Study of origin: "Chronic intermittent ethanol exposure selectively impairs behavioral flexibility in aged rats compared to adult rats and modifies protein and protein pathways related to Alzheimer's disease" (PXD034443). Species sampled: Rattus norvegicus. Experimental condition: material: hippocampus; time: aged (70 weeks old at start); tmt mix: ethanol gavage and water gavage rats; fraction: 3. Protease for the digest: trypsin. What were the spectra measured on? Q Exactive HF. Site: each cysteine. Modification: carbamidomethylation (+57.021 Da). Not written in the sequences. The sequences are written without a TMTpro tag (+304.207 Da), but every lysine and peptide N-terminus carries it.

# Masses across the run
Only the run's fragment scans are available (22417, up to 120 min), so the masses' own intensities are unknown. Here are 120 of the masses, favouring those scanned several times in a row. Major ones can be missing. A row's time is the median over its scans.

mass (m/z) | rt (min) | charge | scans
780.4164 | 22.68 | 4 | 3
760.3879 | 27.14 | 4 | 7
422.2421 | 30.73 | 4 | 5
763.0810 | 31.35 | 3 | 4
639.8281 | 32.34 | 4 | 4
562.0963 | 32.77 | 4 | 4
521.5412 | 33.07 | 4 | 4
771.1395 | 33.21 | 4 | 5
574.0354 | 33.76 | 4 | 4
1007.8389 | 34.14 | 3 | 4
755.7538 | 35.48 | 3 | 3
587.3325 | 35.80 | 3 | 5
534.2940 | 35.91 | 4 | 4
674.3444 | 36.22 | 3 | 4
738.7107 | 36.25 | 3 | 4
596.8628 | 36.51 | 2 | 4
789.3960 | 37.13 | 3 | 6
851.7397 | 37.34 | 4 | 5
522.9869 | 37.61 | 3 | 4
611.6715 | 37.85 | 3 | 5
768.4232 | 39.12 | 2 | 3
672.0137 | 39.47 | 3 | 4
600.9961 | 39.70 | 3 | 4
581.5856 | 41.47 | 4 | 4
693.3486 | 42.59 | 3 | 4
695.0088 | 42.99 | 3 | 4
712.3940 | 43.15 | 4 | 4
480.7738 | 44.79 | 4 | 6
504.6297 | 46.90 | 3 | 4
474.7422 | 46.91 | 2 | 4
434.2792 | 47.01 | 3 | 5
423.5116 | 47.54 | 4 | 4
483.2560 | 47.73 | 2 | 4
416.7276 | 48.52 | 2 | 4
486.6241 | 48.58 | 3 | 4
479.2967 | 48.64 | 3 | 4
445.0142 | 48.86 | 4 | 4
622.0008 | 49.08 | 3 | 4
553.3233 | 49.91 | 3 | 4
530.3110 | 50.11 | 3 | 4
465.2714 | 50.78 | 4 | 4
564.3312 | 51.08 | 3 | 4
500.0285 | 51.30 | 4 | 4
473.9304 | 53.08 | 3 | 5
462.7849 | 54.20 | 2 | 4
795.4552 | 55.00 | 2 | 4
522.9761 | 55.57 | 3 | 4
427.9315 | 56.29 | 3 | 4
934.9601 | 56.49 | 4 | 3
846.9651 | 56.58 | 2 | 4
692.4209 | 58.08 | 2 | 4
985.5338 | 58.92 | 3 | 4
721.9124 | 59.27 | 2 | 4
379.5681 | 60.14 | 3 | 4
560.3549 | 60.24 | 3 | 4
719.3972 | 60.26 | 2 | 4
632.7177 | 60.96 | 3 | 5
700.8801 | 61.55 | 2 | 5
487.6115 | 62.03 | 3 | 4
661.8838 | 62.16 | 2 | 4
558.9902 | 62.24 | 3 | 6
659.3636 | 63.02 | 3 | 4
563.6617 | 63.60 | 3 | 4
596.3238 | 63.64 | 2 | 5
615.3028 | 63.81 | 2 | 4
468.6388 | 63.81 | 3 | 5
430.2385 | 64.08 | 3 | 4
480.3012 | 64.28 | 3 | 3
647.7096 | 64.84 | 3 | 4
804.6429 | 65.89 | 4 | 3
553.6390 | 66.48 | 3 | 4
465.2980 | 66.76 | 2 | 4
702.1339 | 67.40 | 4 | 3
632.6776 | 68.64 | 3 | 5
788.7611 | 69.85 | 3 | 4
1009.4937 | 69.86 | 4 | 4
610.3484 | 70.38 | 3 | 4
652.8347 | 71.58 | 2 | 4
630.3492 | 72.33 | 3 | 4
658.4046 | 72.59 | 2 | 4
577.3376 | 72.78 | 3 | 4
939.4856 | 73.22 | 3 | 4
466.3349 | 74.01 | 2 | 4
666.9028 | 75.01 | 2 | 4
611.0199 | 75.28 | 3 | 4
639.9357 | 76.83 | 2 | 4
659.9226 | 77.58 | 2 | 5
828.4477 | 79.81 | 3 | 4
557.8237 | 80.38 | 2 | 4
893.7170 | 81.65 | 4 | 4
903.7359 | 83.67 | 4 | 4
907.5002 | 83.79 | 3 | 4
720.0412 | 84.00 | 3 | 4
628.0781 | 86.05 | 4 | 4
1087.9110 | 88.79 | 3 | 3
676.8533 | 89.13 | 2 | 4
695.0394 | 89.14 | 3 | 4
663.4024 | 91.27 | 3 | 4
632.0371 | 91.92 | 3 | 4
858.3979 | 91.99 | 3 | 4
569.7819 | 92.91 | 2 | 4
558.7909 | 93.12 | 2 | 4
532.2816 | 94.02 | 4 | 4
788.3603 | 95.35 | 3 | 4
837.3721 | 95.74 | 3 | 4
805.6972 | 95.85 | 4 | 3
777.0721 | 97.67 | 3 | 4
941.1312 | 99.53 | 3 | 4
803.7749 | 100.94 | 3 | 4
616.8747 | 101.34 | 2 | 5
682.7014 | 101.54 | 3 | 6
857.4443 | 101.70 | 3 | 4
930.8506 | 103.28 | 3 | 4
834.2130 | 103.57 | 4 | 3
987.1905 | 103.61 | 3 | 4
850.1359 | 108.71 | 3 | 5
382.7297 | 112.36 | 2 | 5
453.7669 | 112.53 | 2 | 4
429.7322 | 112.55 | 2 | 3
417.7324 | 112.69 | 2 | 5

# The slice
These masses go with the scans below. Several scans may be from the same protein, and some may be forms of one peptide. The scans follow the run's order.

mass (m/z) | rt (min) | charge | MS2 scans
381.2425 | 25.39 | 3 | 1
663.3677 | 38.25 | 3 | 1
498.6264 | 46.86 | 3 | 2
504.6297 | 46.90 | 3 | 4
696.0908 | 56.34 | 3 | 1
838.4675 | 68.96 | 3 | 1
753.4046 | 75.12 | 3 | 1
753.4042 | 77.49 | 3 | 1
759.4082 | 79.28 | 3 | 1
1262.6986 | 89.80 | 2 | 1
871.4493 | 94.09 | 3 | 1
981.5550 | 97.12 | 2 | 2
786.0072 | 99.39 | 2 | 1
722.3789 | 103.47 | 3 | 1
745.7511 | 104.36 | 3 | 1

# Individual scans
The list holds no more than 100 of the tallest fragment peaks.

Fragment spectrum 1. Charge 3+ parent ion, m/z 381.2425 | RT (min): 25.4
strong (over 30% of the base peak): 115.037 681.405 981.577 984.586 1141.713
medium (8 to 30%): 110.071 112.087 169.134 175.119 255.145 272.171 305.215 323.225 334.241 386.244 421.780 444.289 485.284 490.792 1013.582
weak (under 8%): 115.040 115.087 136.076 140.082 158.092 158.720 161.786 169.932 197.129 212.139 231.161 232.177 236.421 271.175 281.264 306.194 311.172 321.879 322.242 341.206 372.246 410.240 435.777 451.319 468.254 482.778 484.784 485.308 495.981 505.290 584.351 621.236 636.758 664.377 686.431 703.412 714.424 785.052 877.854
Peak annotations: immonium R-NH3 at 112.087 | y1-NH3+ at 158.092 | y1+ at 175.119 | b1++ at 231.161 | y2-NH3+ at 255.145 | b2-NH3++ at 271.175 | y2+ at 272.171 | tag ion at 305.215 | int PVN at 311.172 | y6++ at 341.206 | b4++ at 386.244 | int PVNV at 410.240 | b5++ at 435.777 | y4-NH3+ at 468.254 | y4+ at 485.284 | y5+ at 584.351 | y6-NH3+ at 664.377 | y6+ at 681.405 | p+ at 1141.713
Top hit: RPVNVPR
Estimated probability: 99%
Source protein: DOMON domain-containing protein FRRS1L (Frrs1l, D3ZE85)

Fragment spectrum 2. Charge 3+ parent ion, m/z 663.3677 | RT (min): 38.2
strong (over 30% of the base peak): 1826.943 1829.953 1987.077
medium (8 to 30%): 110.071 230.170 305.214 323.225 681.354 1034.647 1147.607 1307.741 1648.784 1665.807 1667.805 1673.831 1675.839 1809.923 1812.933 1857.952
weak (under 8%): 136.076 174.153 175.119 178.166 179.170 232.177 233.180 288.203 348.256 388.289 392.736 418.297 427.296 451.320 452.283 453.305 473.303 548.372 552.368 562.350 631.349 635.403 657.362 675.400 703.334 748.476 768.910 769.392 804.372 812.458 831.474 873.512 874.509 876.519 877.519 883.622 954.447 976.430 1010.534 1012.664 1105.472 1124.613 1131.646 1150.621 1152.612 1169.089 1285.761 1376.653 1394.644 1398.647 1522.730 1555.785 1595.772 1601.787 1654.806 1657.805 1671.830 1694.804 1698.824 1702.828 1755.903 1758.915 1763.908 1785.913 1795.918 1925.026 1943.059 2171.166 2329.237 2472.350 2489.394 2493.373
Peak annotations: tag ion at 305.214 | y1+ at 451.320 | b1+ at 452.283 | p-H2O+++ at 657.362 | b3+ at 681.354 | y8++ at 768.910 | b8++ at 769.392 | y2+ at 883.622 | b6+ at 954.447 | y3+ at 1034.647 | b7+ at 1105.472 | y6+ at 1307.741
Top hit: FNDGTDEKK with a sodium ion in place of a proton (+21.982 Da) (unlocalised)
Estimated probability: 40%
Source protein: ATP synthase F(1) complex subunit alpha, mitochondrial (Atp5f1a, P15999), if the peptide is right

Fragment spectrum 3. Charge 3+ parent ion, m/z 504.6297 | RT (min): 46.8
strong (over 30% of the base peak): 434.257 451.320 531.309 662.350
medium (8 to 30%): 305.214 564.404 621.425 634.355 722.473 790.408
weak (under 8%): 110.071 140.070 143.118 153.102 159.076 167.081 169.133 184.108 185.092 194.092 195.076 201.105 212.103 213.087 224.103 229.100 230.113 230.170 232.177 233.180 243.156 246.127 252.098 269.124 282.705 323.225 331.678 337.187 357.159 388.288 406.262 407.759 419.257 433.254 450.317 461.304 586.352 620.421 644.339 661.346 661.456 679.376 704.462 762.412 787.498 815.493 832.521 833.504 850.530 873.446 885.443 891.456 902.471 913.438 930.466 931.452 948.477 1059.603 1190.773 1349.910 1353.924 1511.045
Peak annotations: int TG at 159.076 | int PM-CO at 201.105 | int QT-H2O at 212.103 | int PM at 229.100 | int QT at 230.113 | y2++ at 282.705 | tag ion at 305.214 | int PMQ at 357.159 | a1+ at 406.262 | b1+ at 434.257 | y1+ at 451.320 | b2+ at 531.309 | y2+ at 564.404 | y3+ at 621.425 | a3+ at 634.355 | b3-H2O+ at 644.339 | b3+ at 662.350 | y4-H2O+ at 704.462 | y4+ at 722.473 | a4+ at 762.412 | b4+ at 790.408 | y5-H2O+ at 832.521 | y5-NH3+ at 833.504 | y5+ at 850.530 | b5-H2O+ at 873.446 | b5+ at 891.456 | b6-H2O+ at 930.466 | b6-NH3+ at 931.452 | b6+ at 948.477
Top hit: EPMQTGIK
Estimated probability: 99%
Source protein: ATP synthase F(1) complex subunit alpha, mitochondrial (Atp5f1a, P15999)

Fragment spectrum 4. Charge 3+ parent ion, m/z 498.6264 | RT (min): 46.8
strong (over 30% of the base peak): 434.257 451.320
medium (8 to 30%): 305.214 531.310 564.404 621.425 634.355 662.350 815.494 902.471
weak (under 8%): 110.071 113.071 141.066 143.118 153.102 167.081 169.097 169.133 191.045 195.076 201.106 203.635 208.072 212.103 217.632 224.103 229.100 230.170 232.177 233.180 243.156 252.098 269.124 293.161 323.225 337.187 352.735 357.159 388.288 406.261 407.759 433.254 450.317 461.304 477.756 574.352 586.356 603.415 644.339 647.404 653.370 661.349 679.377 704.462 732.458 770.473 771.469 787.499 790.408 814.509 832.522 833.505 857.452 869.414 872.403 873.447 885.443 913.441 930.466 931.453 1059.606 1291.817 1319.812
Compared with scan 3, the neutral mass is about 18.01 Da lighter. The peaks in common include that scan's b1+, b2+, b3+, b4+, y1+, y2+ and y3+. Shifted by that mass: scan 3's b5+ to 873.447, b6+ to 930.466, y4+ to 704.462, y5+ to 832.522.
Peak annotations: int T(-h2o)G-CO at 113.071 | int T(-h2o)G at 141.066 | int PM-CO at 201.106 | int QT(-h2o) at 212.103 | int PM at 229.100 | int QT(-h2o)G at 269.124 | tag ion at 305.214 | y4++ at 352.735 | int PMQ at 357.159 | a1+ at 406.261 | y5-H2O++ at 407.759 | b1+ at 434.257 | y1+ at 451.320 | b2+ at 531.310 | y2+ at 564.404 | y3-H2O+ at 603.415 | y3+ at 621.425 | a3+ at 634.355 | b3-H2O+ at 644.339 | b3+ at 662.350 | y4+ at 704.462 | b4+ at 790.408 | y5-H2O+ at 814.509 | y5-NH3+ at 815.494 | y5+ at 832.522 | b5+ at 873.447 | a6+ at 902.471 | b6-NH3+ at 913.441 | b6+ at 930.466
Top hit: EPMQT(-h2o)GIK
Estimated probability: 90%
Source protein: ATP synthase F(1) complex subunit alpha, mitochondrial (Atp5f1a, P15999)

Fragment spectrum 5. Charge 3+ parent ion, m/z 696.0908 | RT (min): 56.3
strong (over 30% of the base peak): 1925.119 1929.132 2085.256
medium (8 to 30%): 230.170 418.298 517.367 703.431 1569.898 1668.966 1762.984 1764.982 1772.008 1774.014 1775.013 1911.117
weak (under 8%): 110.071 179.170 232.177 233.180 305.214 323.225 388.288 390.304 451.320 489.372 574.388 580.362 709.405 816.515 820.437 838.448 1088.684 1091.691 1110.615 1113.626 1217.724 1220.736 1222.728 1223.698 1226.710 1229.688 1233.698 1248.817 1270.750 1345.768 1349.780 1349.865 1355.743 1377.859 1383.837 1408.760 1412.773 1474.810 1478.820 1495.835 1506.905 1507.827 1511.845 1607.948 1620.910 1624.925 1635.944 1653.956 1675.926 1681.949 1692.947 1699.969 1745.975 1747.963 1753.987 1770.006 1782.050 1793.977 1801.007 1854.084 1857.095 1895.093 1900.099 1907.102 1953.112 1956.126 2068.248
Peak annotations: tag ion at 305.214 | a1+ at 390.304 | b1+ at 418.298 | y1+ at 451.320 | a2+ at 489.372 | b2+ at 517.367 | b3+ at 574.388 | y2+ at 580.362 | b4+ at 703.431 | y3+ at 709.405 | b5+ at 816.515 | y4-H2O+ at 820.437 | y4+ at 838.448 | b6+ at 1248.817 | y5+ at 1270.750 | a7+ at 1349.865 | b7+ at 1377.859 | y6+ at 1383.837 | b8+ at 1506.905 | y8+ at 1569.898 | a9+ at 1607.948 | b9+ at 1635.944 | y9+ at 1668.966
Top hit: LVGEIKEEEK
Estimated probability: 99%
Source protein: Protein SGT1 homolog (Sugt1, B0BN85)

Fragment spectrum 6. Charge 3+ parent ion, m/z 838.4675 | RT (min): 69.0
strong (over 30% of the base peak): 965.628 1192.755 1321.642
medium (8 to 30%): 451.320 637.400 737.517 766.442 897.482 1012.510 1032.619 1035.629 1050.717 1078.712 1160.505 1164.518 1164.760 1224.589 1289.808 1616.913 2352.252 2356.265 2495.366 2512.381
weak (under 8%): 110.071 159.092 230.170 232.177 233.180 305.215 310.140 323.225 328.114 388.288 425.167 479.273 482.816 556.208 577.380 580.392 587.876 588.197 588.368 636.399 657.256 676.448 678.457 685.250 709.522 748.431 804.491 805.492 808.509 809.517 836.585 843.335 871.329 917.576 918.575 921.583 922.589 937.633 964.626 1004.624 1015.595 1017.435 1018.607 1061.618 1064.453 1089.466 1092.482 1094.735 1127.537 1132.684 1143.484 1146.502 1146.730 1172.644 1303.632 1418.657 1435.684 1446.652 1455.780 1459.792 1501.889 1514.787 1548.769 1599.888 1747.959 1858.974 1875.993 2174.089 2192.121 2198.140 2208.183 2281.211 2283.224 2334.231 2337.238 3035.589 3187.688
Peak annotations: immonium W at 159.092 | tag ion at 305.215 | int PPD at 310.140 | int PDD at 328.114 | int PPDD at 425.167 | y1+ at 451.320 | int PPDDM at 556.208 | b5-H2O++ at 587.876 | int PDDME at 588.197 | b5-NH3++ at 588.368 | b6-H2O++ at 636.399 | y2+ at 637.400 | int PPDDME at 685.250 | a1+ at 709.522 | b1+ at 737.517 | y3-H2O+ at 748.431 | y3+ at 766.442 | b2+ at 836.585 | y4+ at 897.482 | a3+ at 937.633 | b3+ at 965.628 | y5+ at 1012.510 | a4+ at 1050.717 | b4+ at 1078.712 | y6+ at 1127.537 | a5+ at 1164.760 | b5+ at 1192.755 | y7+ at 1224.589 | b6+ at 1289.808 | y8-H2O+ at 1303.632 | y8+ at 1321.642 | y9-NH3+ at 1418.657 | y9+ at 1435.684 | b8+ at 1501.889 | y10+ at 1548.769 | b9-NH3+ at 1599.888 | b9+ at 1616.913 | b10+ at 1747.959 | b11-H2O+ at 1858.974
Top hit: KVEINPPDDMEWK
Estimated probability: 99%
Source protein: Protein SGT1 homolog (Sugt1, B0BN85)

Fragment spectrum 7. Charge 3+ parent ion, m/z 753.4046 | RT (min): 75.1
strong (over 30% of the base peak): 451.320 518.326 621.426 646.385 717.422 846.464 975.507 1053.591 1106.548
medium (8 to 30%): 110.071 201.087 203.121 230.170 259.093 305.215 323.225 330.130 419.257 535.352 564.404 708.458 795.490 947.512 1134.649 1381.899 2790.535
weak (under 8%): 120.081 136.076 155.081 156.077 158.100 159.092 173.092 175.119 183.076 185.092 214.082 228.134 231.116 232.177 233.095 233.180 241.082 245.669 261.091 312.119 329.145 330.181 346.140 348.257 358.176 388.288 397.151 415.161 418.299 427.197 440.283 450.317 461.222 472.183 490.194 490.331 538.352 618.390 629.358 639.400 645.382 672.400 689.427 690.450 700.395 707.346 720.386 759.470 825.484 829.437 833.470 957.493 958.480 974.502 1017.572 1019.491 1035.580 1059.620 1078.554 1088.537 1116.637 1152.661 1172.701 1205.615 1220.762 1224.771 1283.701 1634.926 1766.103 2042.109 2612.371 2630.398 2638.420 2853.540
Peak annotations: immonium F at 120.081 | int AE-CO at 173.092 | int AE-H2O at 183.076 | int AE at 201.087 | int MV-CO at 203.121 | int VQ at 228.134 | int MV at 231.116 | int EM-CO at 233.095 | int EE-H2O at 241.082 | int EE at 259.093 | int EM at 261.091 | tag ion at 305.215 | int AEE-H2O at 312.119 | int QAE at 329.145 | int AEE at 330.130 | int E(-h2o)FS at 346.140 | int VE(-h2o)F at 358.176 | b1+ at 419.257 | y1+ at 451.320 | a2+ at 490.331 | b2+ at 518.326 | y2+ at 564.404 | a3+ at 618.390 | y3+ at 621.426 | b3-NH3+ at 629.358 | b3+ at 646.385 | a4+ at 689.427 | y4-H2O+ at 690.450 | b4-NH3+ at 700.395 | y4+ at 708.458 | b4+ at 717.422 | y5+ at 795.490 | b5-NH3+ at 829.437 | b5+ at 846.464 | a6+ at 947.512 | b6-H2O+ at 957.493 | b6-NH3+ at 958.480 | b6+ at 975.507 | y7-H2O+ at 1035.580 | y7+ at 1053.591 | a7+ at 1078.554 | b7-H2O+ at 1088.537 | b7+ at 1106.548 | y8-H2O+ at 1134.649 | y8+ at 1152.661 | b8+ at 1205.615 | y9+ at 1283.701
Top hit: NVQAEEMVE(-h2o)FSSGLK
Estimated probability: 75%
Other possibilities: NVQAEEMVEFS(-h2o)SGLK - 10%
Source protein: ATP synthase F(1) complex subunit alpha, mitochondrial (Atp5f1a, P15999)

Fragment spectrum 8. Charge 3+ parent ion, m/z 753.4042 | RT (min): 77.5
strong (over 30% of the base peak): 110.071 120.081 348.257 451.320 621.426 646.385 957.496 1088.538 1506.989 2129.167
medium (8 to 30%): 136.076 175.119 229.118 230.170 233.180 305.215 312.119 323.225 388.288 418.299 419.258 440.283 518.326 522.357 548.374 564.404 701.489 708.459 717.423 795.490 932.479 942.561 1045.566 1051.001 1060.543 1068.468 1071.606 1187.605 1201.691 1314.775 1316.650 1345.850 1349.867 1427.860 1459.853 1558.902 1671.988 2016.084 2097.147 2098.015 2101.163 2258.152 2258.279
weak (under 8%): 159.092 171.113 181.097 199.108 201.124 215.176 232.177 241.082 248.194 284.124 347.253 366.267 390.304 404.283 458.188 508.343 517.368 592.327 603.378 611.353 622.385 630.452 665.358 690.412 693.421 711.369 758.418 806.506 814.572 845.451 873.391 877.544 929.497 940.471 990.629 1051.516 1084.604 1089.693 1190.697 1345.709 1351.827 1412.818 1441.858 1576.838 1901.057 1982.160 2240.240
Peak annotations: immonium F at 120.081 | int GL at 171.113 | int VE-CO at 201.124 | int VE at 229.118 | int E(-h2o)E at 241.082 | tag ion at 305.215 | int AE(-h2o)E at 312.119 | b1+ at 419.258 | y1+ at 451.320 | b2+ at 518.326 | y2+ at 564.404 | y3+ at 621.426 | b3+ at 646.385 | y4+ at 708.459 | b4+ at 717.423 | y5+ at 795.490 | a6+ at 929.497 | b6-NH3+ at 940.471 | y6+ at 942.561 | b6+ at 957.496 | a7+ at 1060.543 | y7+ at 1071.606 | b7+ at 1088.538 | b8+ at 1187.605 | b9+ at 1316.650
Top hit: NVQAE(-h2o)EMVEFSSGLK
Estimated probability: 45%
Other possibilities: NVQAEE(-h2o)MVEFSSGLK - 45%
Source protein: ATP synthase F(1) complex subunit alpha, mitochondrial (Atp5f1a, P15999)

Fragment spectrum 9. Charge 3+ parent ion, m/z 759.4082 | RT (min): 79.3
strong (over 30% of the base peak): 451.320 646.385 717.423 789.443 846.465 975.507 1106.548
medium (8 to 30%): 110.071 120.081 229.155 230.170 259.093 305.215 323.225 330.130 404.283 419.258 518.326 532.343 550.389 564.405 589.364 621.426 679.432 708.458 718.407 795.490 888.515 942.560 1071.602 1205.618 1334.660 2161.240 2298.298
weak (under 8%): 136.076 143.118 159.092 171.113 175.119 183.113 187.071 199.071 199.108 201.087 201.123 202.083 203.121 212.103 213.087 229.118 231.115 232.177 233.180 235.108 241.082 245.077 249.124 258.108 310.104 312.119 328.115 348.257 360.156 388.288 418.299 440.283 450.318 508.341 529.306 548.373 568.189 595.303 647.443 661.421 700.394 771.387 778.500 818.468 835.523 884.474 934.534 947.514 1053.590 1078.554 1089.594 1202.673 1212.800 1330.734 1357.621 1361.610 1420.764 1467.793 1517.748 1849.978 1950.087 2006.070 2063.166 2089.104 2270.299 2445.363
Peak annotations: immonium F at 120.081 | int GL-CO at 143.118 | int GL at 171.113 | int AE at 201.087 | int VE-CO at 201.123 | int MV-CO at 203.121 | int VE at 229.118 | int MV at 231.115 | int FS at 235.108 | int EE-H2O at 241.082 | int EE at 259.093 | tag ion at 305.215 | int AEE-H2O at 312.119 | int AEE at 330.130 | int EMV at 360.156 | b1+ at 419.258 | y1+ at 451.320 | b2+ at 518.326 | y2+ at 564.405 | y3+ at 621.426 | b3+ at 646.385 | b4-NH3+ at 700.394 | y4+ at 708.458 | b4+ at 717.423 | y5+ at 795.490 | a5+ at 818.468 | b5+ at 846.465 | y6+ at 942.560 | a6+ at 947.514 | b6+ at 975.507 | y7-H2O+ at 1053.590 | y7+ at 1071.602 | a7+ at 1078.554 | b7+ at 1106.548 | b8+ at 1205.618 | b9+ at 1334.660
Top hit: NVQAEEMVEFSSGLK
Estimated probability: 99%
Source protein: ATP synthase F(1) complex subunit alpha, mitochondrial (Atp5f1a, P15999)

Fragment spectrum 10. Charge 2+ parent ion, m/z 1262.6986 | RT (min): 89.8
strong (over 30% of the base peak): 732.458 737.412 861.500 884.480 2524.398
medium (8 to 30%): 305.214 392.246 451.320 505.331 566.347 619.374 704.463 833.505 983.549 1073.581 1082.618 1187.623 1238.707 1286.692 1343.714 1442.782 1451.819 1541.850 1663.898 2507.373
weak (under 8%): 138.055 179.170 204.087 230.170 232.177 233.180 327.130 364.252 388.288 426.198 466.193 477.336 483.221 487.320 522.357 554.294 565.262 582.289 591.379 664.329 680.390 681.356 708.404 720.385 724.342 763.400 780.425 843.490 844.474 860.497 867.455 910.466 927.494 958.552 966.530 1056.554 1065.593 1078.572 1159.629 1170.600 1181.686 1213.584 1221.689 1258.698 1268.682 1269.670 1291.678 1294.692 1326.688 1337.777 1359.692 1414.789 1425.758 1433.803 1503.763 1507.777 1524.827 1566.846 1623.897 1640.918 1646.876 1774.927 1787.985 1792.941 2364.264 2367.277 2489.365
Peak annotations: tag ion at 305.214 | int PDN at 327.130 | a1+ at 364.252 | b1+ at 392.246 | int PDNV at 426.198 | y1+ at 451.320 | a2+ at 477.336 | int PDNVG at 483.221 | b2-H2O+ at 487.320 | b2+ at 505.331 | y2+ at 566.347 | int PDNVGV at 582.289 | a3+ at 591.379 | b3+ at 619.374 | y3+ at 680.390 | a4+ at 704.463 | y4-NH3+ at 720.385 | b4+ at 732.458 | y4+ at 737.412 | a5+ at 833.505 | b5-H2O+ at 843.490 | b5-NH3+ at 844.474 | b5+ at 861.500 | y5-NH3+ at 867.455 | y5+ at 884.480 | b6+ at 958.552 | y6-NH3+ at 966.530 | y6+ at 983.549 | b7-NH3+ at 1056.554 | y7-NH3+ at 1065.593 | b7+ at 1073.581 | y7+ at 1082.618 | a8+ at 1159.629 | b8-NH3+ at 1170.600 | y8+ at 1181.686 | b8+ at 1187.623 | y9-NH3+ at 1221.689 | y9+ at 1238.707 | a9+ at 1258.698 | b9-H2O+ at 1268.682 | b9-NH3+ at 1269.670 | b9+ at 1286.692 | b10-NH3+ at 1326.688 | y10+ at 1337.777 | b10+ at 1343.714 | a11+ at 1414.789 | b11-NH3+ at 1425.758 | y11-H2O+ at 1433.803 | b11+ at 1442.782 | y11+ at 1451.819 | b12-NH3+ at 1524.827 | b12+ at 1541.850 | y12+ at 1566.846 | b13-NH3+ at 1623.897 | b13+ at 1640.918 | y13-NH3+ at 1646.876 | y13+ at 1663.898 | y14-H2O+ at 1774.927 | b14+ at 1787.985 | y14+ at 1792.941 | p+ at 2524.398
Top hit: SLNLEPDNVGVVVFGNDK
Estimated probability: 99%
Source protein: ATP synthase F(1) complex subunit alpha, mitochondrial (Atp5f1a, P15999)

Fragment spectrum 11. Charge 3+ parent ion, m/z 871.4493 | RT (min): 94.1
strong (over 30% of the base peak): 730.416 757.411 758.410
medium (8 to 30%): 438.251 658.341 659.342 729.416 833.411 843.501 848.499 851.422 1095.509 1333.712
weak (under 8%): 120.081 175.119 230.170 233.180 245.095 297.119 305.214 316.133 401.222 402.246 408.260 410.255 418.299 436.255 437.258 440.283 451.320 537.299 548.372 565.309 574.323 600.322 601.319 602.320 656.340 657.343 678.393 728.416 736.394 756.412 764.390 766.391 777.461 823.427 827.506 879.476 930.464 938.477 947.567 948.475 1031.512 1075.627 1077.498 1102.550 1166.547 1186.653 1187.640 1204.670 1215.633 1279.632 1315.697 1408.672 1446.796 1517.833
Peak annotations: y1+ at 175.119 | tag ion at 305.214 | int PM(ox)A at 316.133 | y4+ at 402.246 | y5+ at 565.309 | y6+ at 678.393 | a4+ at 736.394 | b4+ at 764.390 | y7+ at 777.461 | a5+ at 823.427 | b5-H2O+ at 833.411 | y8+ at 848.499 | b5+ at 851.422 | b6-H2O+ at 930.464 | y9+ at 947.567 | b6+ at 948.475 | b7-CH4SO+ at 1031.512 | y10+ at 1075.627 | b7-H2O+ at 1077.498 | b7+ at 1095.509 | b8-CH4SO+ at 1102.550 | b8+ at 1166.547 | y11-H2O+ at 1186.653 | y11-NH3+ at 1187.640 | y11+ at 1204.670 | b9-CH4SO+ at 1215.633 | b9+ at 1279.632 | y12-H2O+ at 1315.697 | y12+ at 1333.712 | b10+ at 1408.672 | y13+ at 1446.796 | y14+ at 1517.833
Top hit: Q(-nh3)GQYSPM(ox)AIEEQVAVIYAGVR
Estimated probability: 35%
Other possibilities: QGQ(-nh3)YSPM(ox)AIEEQVAVIYAGVR - 35%
Source protein: ATP synthase F(1) complex subunit alpha, mitochondrial (Atp5f1a, P15999), if the peptide is right

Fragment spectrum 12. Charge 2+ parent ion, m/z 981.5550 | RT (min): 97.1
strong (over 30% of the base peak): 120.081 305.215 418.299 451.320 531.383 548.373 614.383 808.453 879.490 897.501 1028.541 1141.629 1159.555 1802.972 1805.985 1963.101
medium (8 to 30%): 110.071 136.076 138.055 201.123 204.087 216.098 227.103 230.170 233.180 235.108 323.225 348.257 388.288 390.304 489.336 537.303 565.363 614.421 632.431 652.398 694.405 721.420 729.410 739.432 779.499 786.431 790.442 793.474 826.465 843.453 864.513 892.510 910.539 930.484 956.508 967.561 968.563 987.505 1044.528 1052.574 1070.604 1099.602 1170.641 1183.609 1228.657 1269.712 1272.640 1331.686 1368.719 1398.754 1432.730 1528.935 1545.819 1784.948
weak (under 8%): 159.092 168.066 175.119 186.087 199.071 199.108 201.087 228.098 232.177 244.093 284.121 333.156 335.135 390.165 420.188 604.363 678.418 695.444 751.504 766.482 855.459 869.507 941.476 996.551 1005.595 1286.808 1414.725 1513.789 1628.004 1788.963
Peak annotations: immonium F at 120.081 | tag ion at 305.215 | a1+ at 390.304 | b1+ at 418.299 | y1+ at 451.320 | b2+ at 531.383 | y2+ at 565.363 | b3-H2O+ at 614.421 | b3+ at 632.431 | y3+ at 694.405 | a4+ at 751.504 | b4+ at 779.499 | y4+ at 793.474 | y5+ at 864.513 | b5+ at 910.539 | b6+ at 967.561 | y7+ at 1052.574 | y8+ at 1183.609
Top hit: LLTFMGMAVENK
Estimated probability: 99%
Source protein: Eukaryotic translation initiation factor 3 subunit M (Eif3m, A6HNV6)

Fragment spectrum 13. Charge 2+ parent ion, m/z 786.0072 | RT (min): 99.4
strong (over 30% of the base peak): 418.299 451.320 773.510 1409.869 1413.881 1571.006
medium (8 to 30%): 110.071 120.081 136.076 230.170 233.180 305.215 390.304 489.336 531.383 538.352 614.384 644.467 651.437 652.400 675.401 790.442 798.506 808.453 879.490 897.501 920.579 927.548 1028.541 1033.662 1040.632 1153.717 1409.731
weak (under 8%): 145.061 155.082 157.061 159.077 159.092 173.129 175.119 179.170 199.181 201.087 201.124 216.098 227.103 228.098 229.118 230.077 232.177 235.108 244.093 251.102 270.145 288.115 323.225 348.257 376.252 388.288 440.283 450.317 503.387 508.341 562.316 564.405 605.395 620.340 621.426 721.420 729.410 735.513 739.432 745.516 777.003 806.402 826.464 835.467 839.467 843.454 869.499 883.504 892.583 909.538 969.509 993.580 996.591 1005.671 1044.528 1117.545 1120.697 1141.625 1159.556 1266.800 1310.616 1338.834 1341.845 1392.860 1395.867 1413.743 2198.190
Peak annotations: immonium F at 120.081 | tag ion at 305.215 | a1+ at 390.304 | b1+ at 418.299 | y1+ at 451.320 | a2+ at 503.387 | b2+ at 531.383 | y2+ at 538.352 | b3+ at 644.467 | y3+ at 651.437 | a4+ at 745.516 | b4+ at 773.510 | p-H2O++ at 777.003 | y4+ at 798.506 | a5+ at 892.583 | y5-H2O+ at 909.538 | b5+ at 920.579 | y5+ at 927.548 | a6+ at 1005.671 | b6+ at 1033.662 | y6+ at 1040.632 | b7+ at 1120.697 | y7+ at 1153.717 | p+ at 1571.006
Top hit: IILEFLSK
Estimated probability: 99%
Source protein: DNA mismatch repair protein Msh2 (Msh2, P54275)

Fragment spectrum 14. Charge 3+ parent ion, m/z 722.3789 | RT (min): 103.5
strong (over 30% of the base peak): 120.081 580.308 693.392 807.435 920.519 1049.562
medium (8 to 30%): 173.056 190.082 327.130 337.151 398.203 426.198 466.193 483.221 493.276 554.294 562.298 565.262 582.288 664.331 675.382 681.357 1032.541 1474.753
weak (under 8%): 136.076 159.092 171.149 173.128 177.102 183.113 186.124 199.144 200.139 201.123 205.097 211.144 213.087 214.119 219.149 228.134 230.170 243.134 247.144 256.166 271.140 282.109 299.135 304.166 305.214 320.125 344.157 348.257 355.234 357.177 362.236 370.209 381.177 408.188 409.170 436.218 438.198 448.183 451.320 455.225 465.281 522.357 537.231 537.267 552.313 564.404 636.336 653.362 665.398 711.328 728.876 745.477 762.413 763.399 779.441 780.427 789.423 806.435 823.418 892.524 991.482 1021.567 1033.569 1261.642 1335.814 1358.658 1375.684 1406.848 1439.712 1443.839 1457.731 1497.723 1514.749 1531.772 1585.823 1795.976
Peak annotations: immonium F at 120.081 | int VV-CO at 171.149 | y2-NH3+ at 173.056 | int SL-CO at 173.128 | int FG-CO at 177.102 | int SL-H2O at 183.113 | int NV-CO at 186.124 | y2+ at 190.082 | int VV at 199.144 | int LN-CO at 200.139 | int SL at 201.123 | int FG at 205.097 | int PD at 213.087 | int NV at 214.119 | int VF-CO at 219.149 | int LN at 228.134 | int LE at 243.134 | int VF at 247.144 | int VGV at 256.166 | int NVG at 271.140 | int VFG at 304.166 | tag ion at 305.214 | y3-NH3+ at 320.125 | int PDN at 327.130 | y3+ at 337.151 | int VGVV at 355.234 | int NLE at 357.177 | b1+ at 362.236 | int NVGV at 370.209 | int PDNV at 426.198 | y4+ at 436.218 | a2+ at 465.281 | int PDNVG at 483.221 | b2+ at 493.276 | a3+ at 552.313 | b3-H2O+ at 562.298 | b3+ at 580.308 | int PDNVGV at 582.288 | a4+ at 665.398 | b4-H2O+ at 675.382 | b4+ at 693.392 | a5+ at 779.441 | b5-H2O+ at 789.423 | b5+ at 807.435 | a6+ at 892.524 | b6+ at 920.519 | a7+ at 1021.567 | b7-NH3+ at 1032.541 | b7+ at 1049.562 | b9+ at 1261.642 | b10-NH3+ at 1358.658 | b10+ at 1375.684 | b11-NH3+ at 1457.731 | b11+ at 1474.753 | b12-NH3+ at 1514.749 | b12+ at 1531.772 | y15+ at 1585.823
Top hit: GMSLNLEPDNVGVVVFGN
Estimated probability: 99%
Source protein: ATP synthase F(1) complex subunit alpha, mitochondrial (Atp5f1a, P15999)

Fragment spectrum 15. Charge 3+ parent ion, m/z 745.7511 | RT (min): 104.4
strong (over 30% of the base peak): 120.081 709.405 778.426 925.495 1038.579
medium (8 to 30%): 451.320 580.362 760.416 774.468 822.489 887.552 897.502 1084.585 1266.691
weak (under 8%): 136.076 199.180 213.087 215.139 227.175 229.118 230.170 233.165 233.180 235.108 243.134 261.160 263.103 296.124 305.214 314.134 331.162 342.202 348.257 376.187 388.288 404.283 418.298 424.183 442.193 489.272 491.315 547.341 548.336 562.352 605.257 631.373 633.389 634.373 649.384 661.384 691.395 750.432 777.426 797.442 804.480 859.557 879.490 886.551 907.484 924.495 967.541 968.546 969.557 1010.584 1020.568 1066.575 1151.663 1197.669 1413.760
Peak annotations: immonium F at 120.081 | int II-CO at 199.180 | int LE-CO at 215.139 | int II at 227.175 | int ID at 229.118 | int FI-CO at 233.165 | int DF-CO at 235.108 | int LE at 243.134 | int FI at 261.160 | int DF at 263.103 | tag ion at 305.214 | int IID at 342.202 | int IDF at 376.187 | b1+ at 404.283 | y1+ at 451.320 | int FIID at 489.272 | b2+ at 491.315 | b3+ at 548.336 | y2-H2O+ at 562.352 | y2+ at 580.362 | b4-H2O+ at 631.373 | b4+ at 649.384 | y3-H2O+ at 691.395 | y3+ at 709.405 | a5+ at 750.432 | b5-H2O+ at 760.416 | b5+ at 778.426 | y4-H2O+ at 804.480 | y4+ at 822.489 | a6+ at 897.502 | b6-H2O+ at 907.484 | b6+ at 925.495 | y5+ at 969.557 | a7+ at 1010.584 | b7-H2O+ at 1020.568 | b7+ at 1038.579 | y6-H2O+ at 1066.575 | y6+ at 1084.585 | b8+ at 1151.663 | y7+ at 1197.669 | b9+ at 1266.691 | b10+ at 1413.760
Top hit: VSGTEFIIDFLEEK
Estimated probability: 99%
Source protein: Failed axon connections homolog (Faxc, D3ZAT9)

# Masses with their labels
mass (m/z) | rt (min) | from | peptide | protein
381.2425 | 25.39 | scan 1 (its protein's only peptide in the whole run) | RPVNVPR | Frrs1l (rests on one peptide)
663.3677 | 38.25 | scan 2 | FNDGTDEKK plus a sodium ion in place of a proton (+21.982 Da), site not determined (only a guess) | Atp5f1a, if the peptide is right
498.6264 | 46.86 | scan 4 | EPMQT(-h2o)GIK | Atp5f1a
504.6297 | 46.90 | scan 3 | EPMQTGIK | Atp5f1a
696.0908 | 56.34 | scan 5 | LVGEIKEEEK | Sugt1
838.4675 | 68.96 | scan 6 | KVEINPPDDMEWK | Sugt1
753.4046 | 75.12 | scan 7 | NVQAEEMVE(-h2o)FSSGLK (site uncertain) | Atp5f1a
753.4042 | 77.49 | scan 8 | NVQAE(-h2o)EMVEFSSGLK (site uncertain) | Atp5f1a
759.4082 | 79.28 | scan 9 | NVQAEEMVEFSSGLK | Atp5f1a
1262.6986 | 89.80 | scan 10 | SLNLEPDNVGVVVFGNDK | Atp5f1a
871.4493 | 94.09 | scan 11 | Q(-nh3)GQYSPM(ox)AIEEQVAVIYAGVR (only a guess) | Atp5f1a, if the peptide is right
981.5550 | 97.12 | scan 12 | LLTFMGMAVENK | Eif3m
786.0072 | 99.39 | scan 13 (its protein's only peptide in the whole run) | IILEFLSK | Msh2 (rests on one peptide)
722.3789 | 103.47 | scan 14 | GMSLNLEPDNVGVVVFGN | Atp5f1a
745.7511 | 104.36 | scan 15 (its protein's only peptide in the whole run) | VSGTEFIIDFLEEK | Faxc (rests on one peptide)

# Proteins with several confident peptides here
- Scans 3, 4, 7, 8, 9, 10 and 14: 4 peptides of ATP synthase F(1) complex subunit alpha, mitochondrial (Atp5f1a, P15999). These scans cover residues 89-123 and 187-194 of its 553 residues. Scans 2 and 11 may belong here too.
- Scans 5 and 6: 2 peptides of Protein SGT1 homolog (Sugt1, B0BN85). These scans cover residues 261-270 and 322-334 of its 336 residues.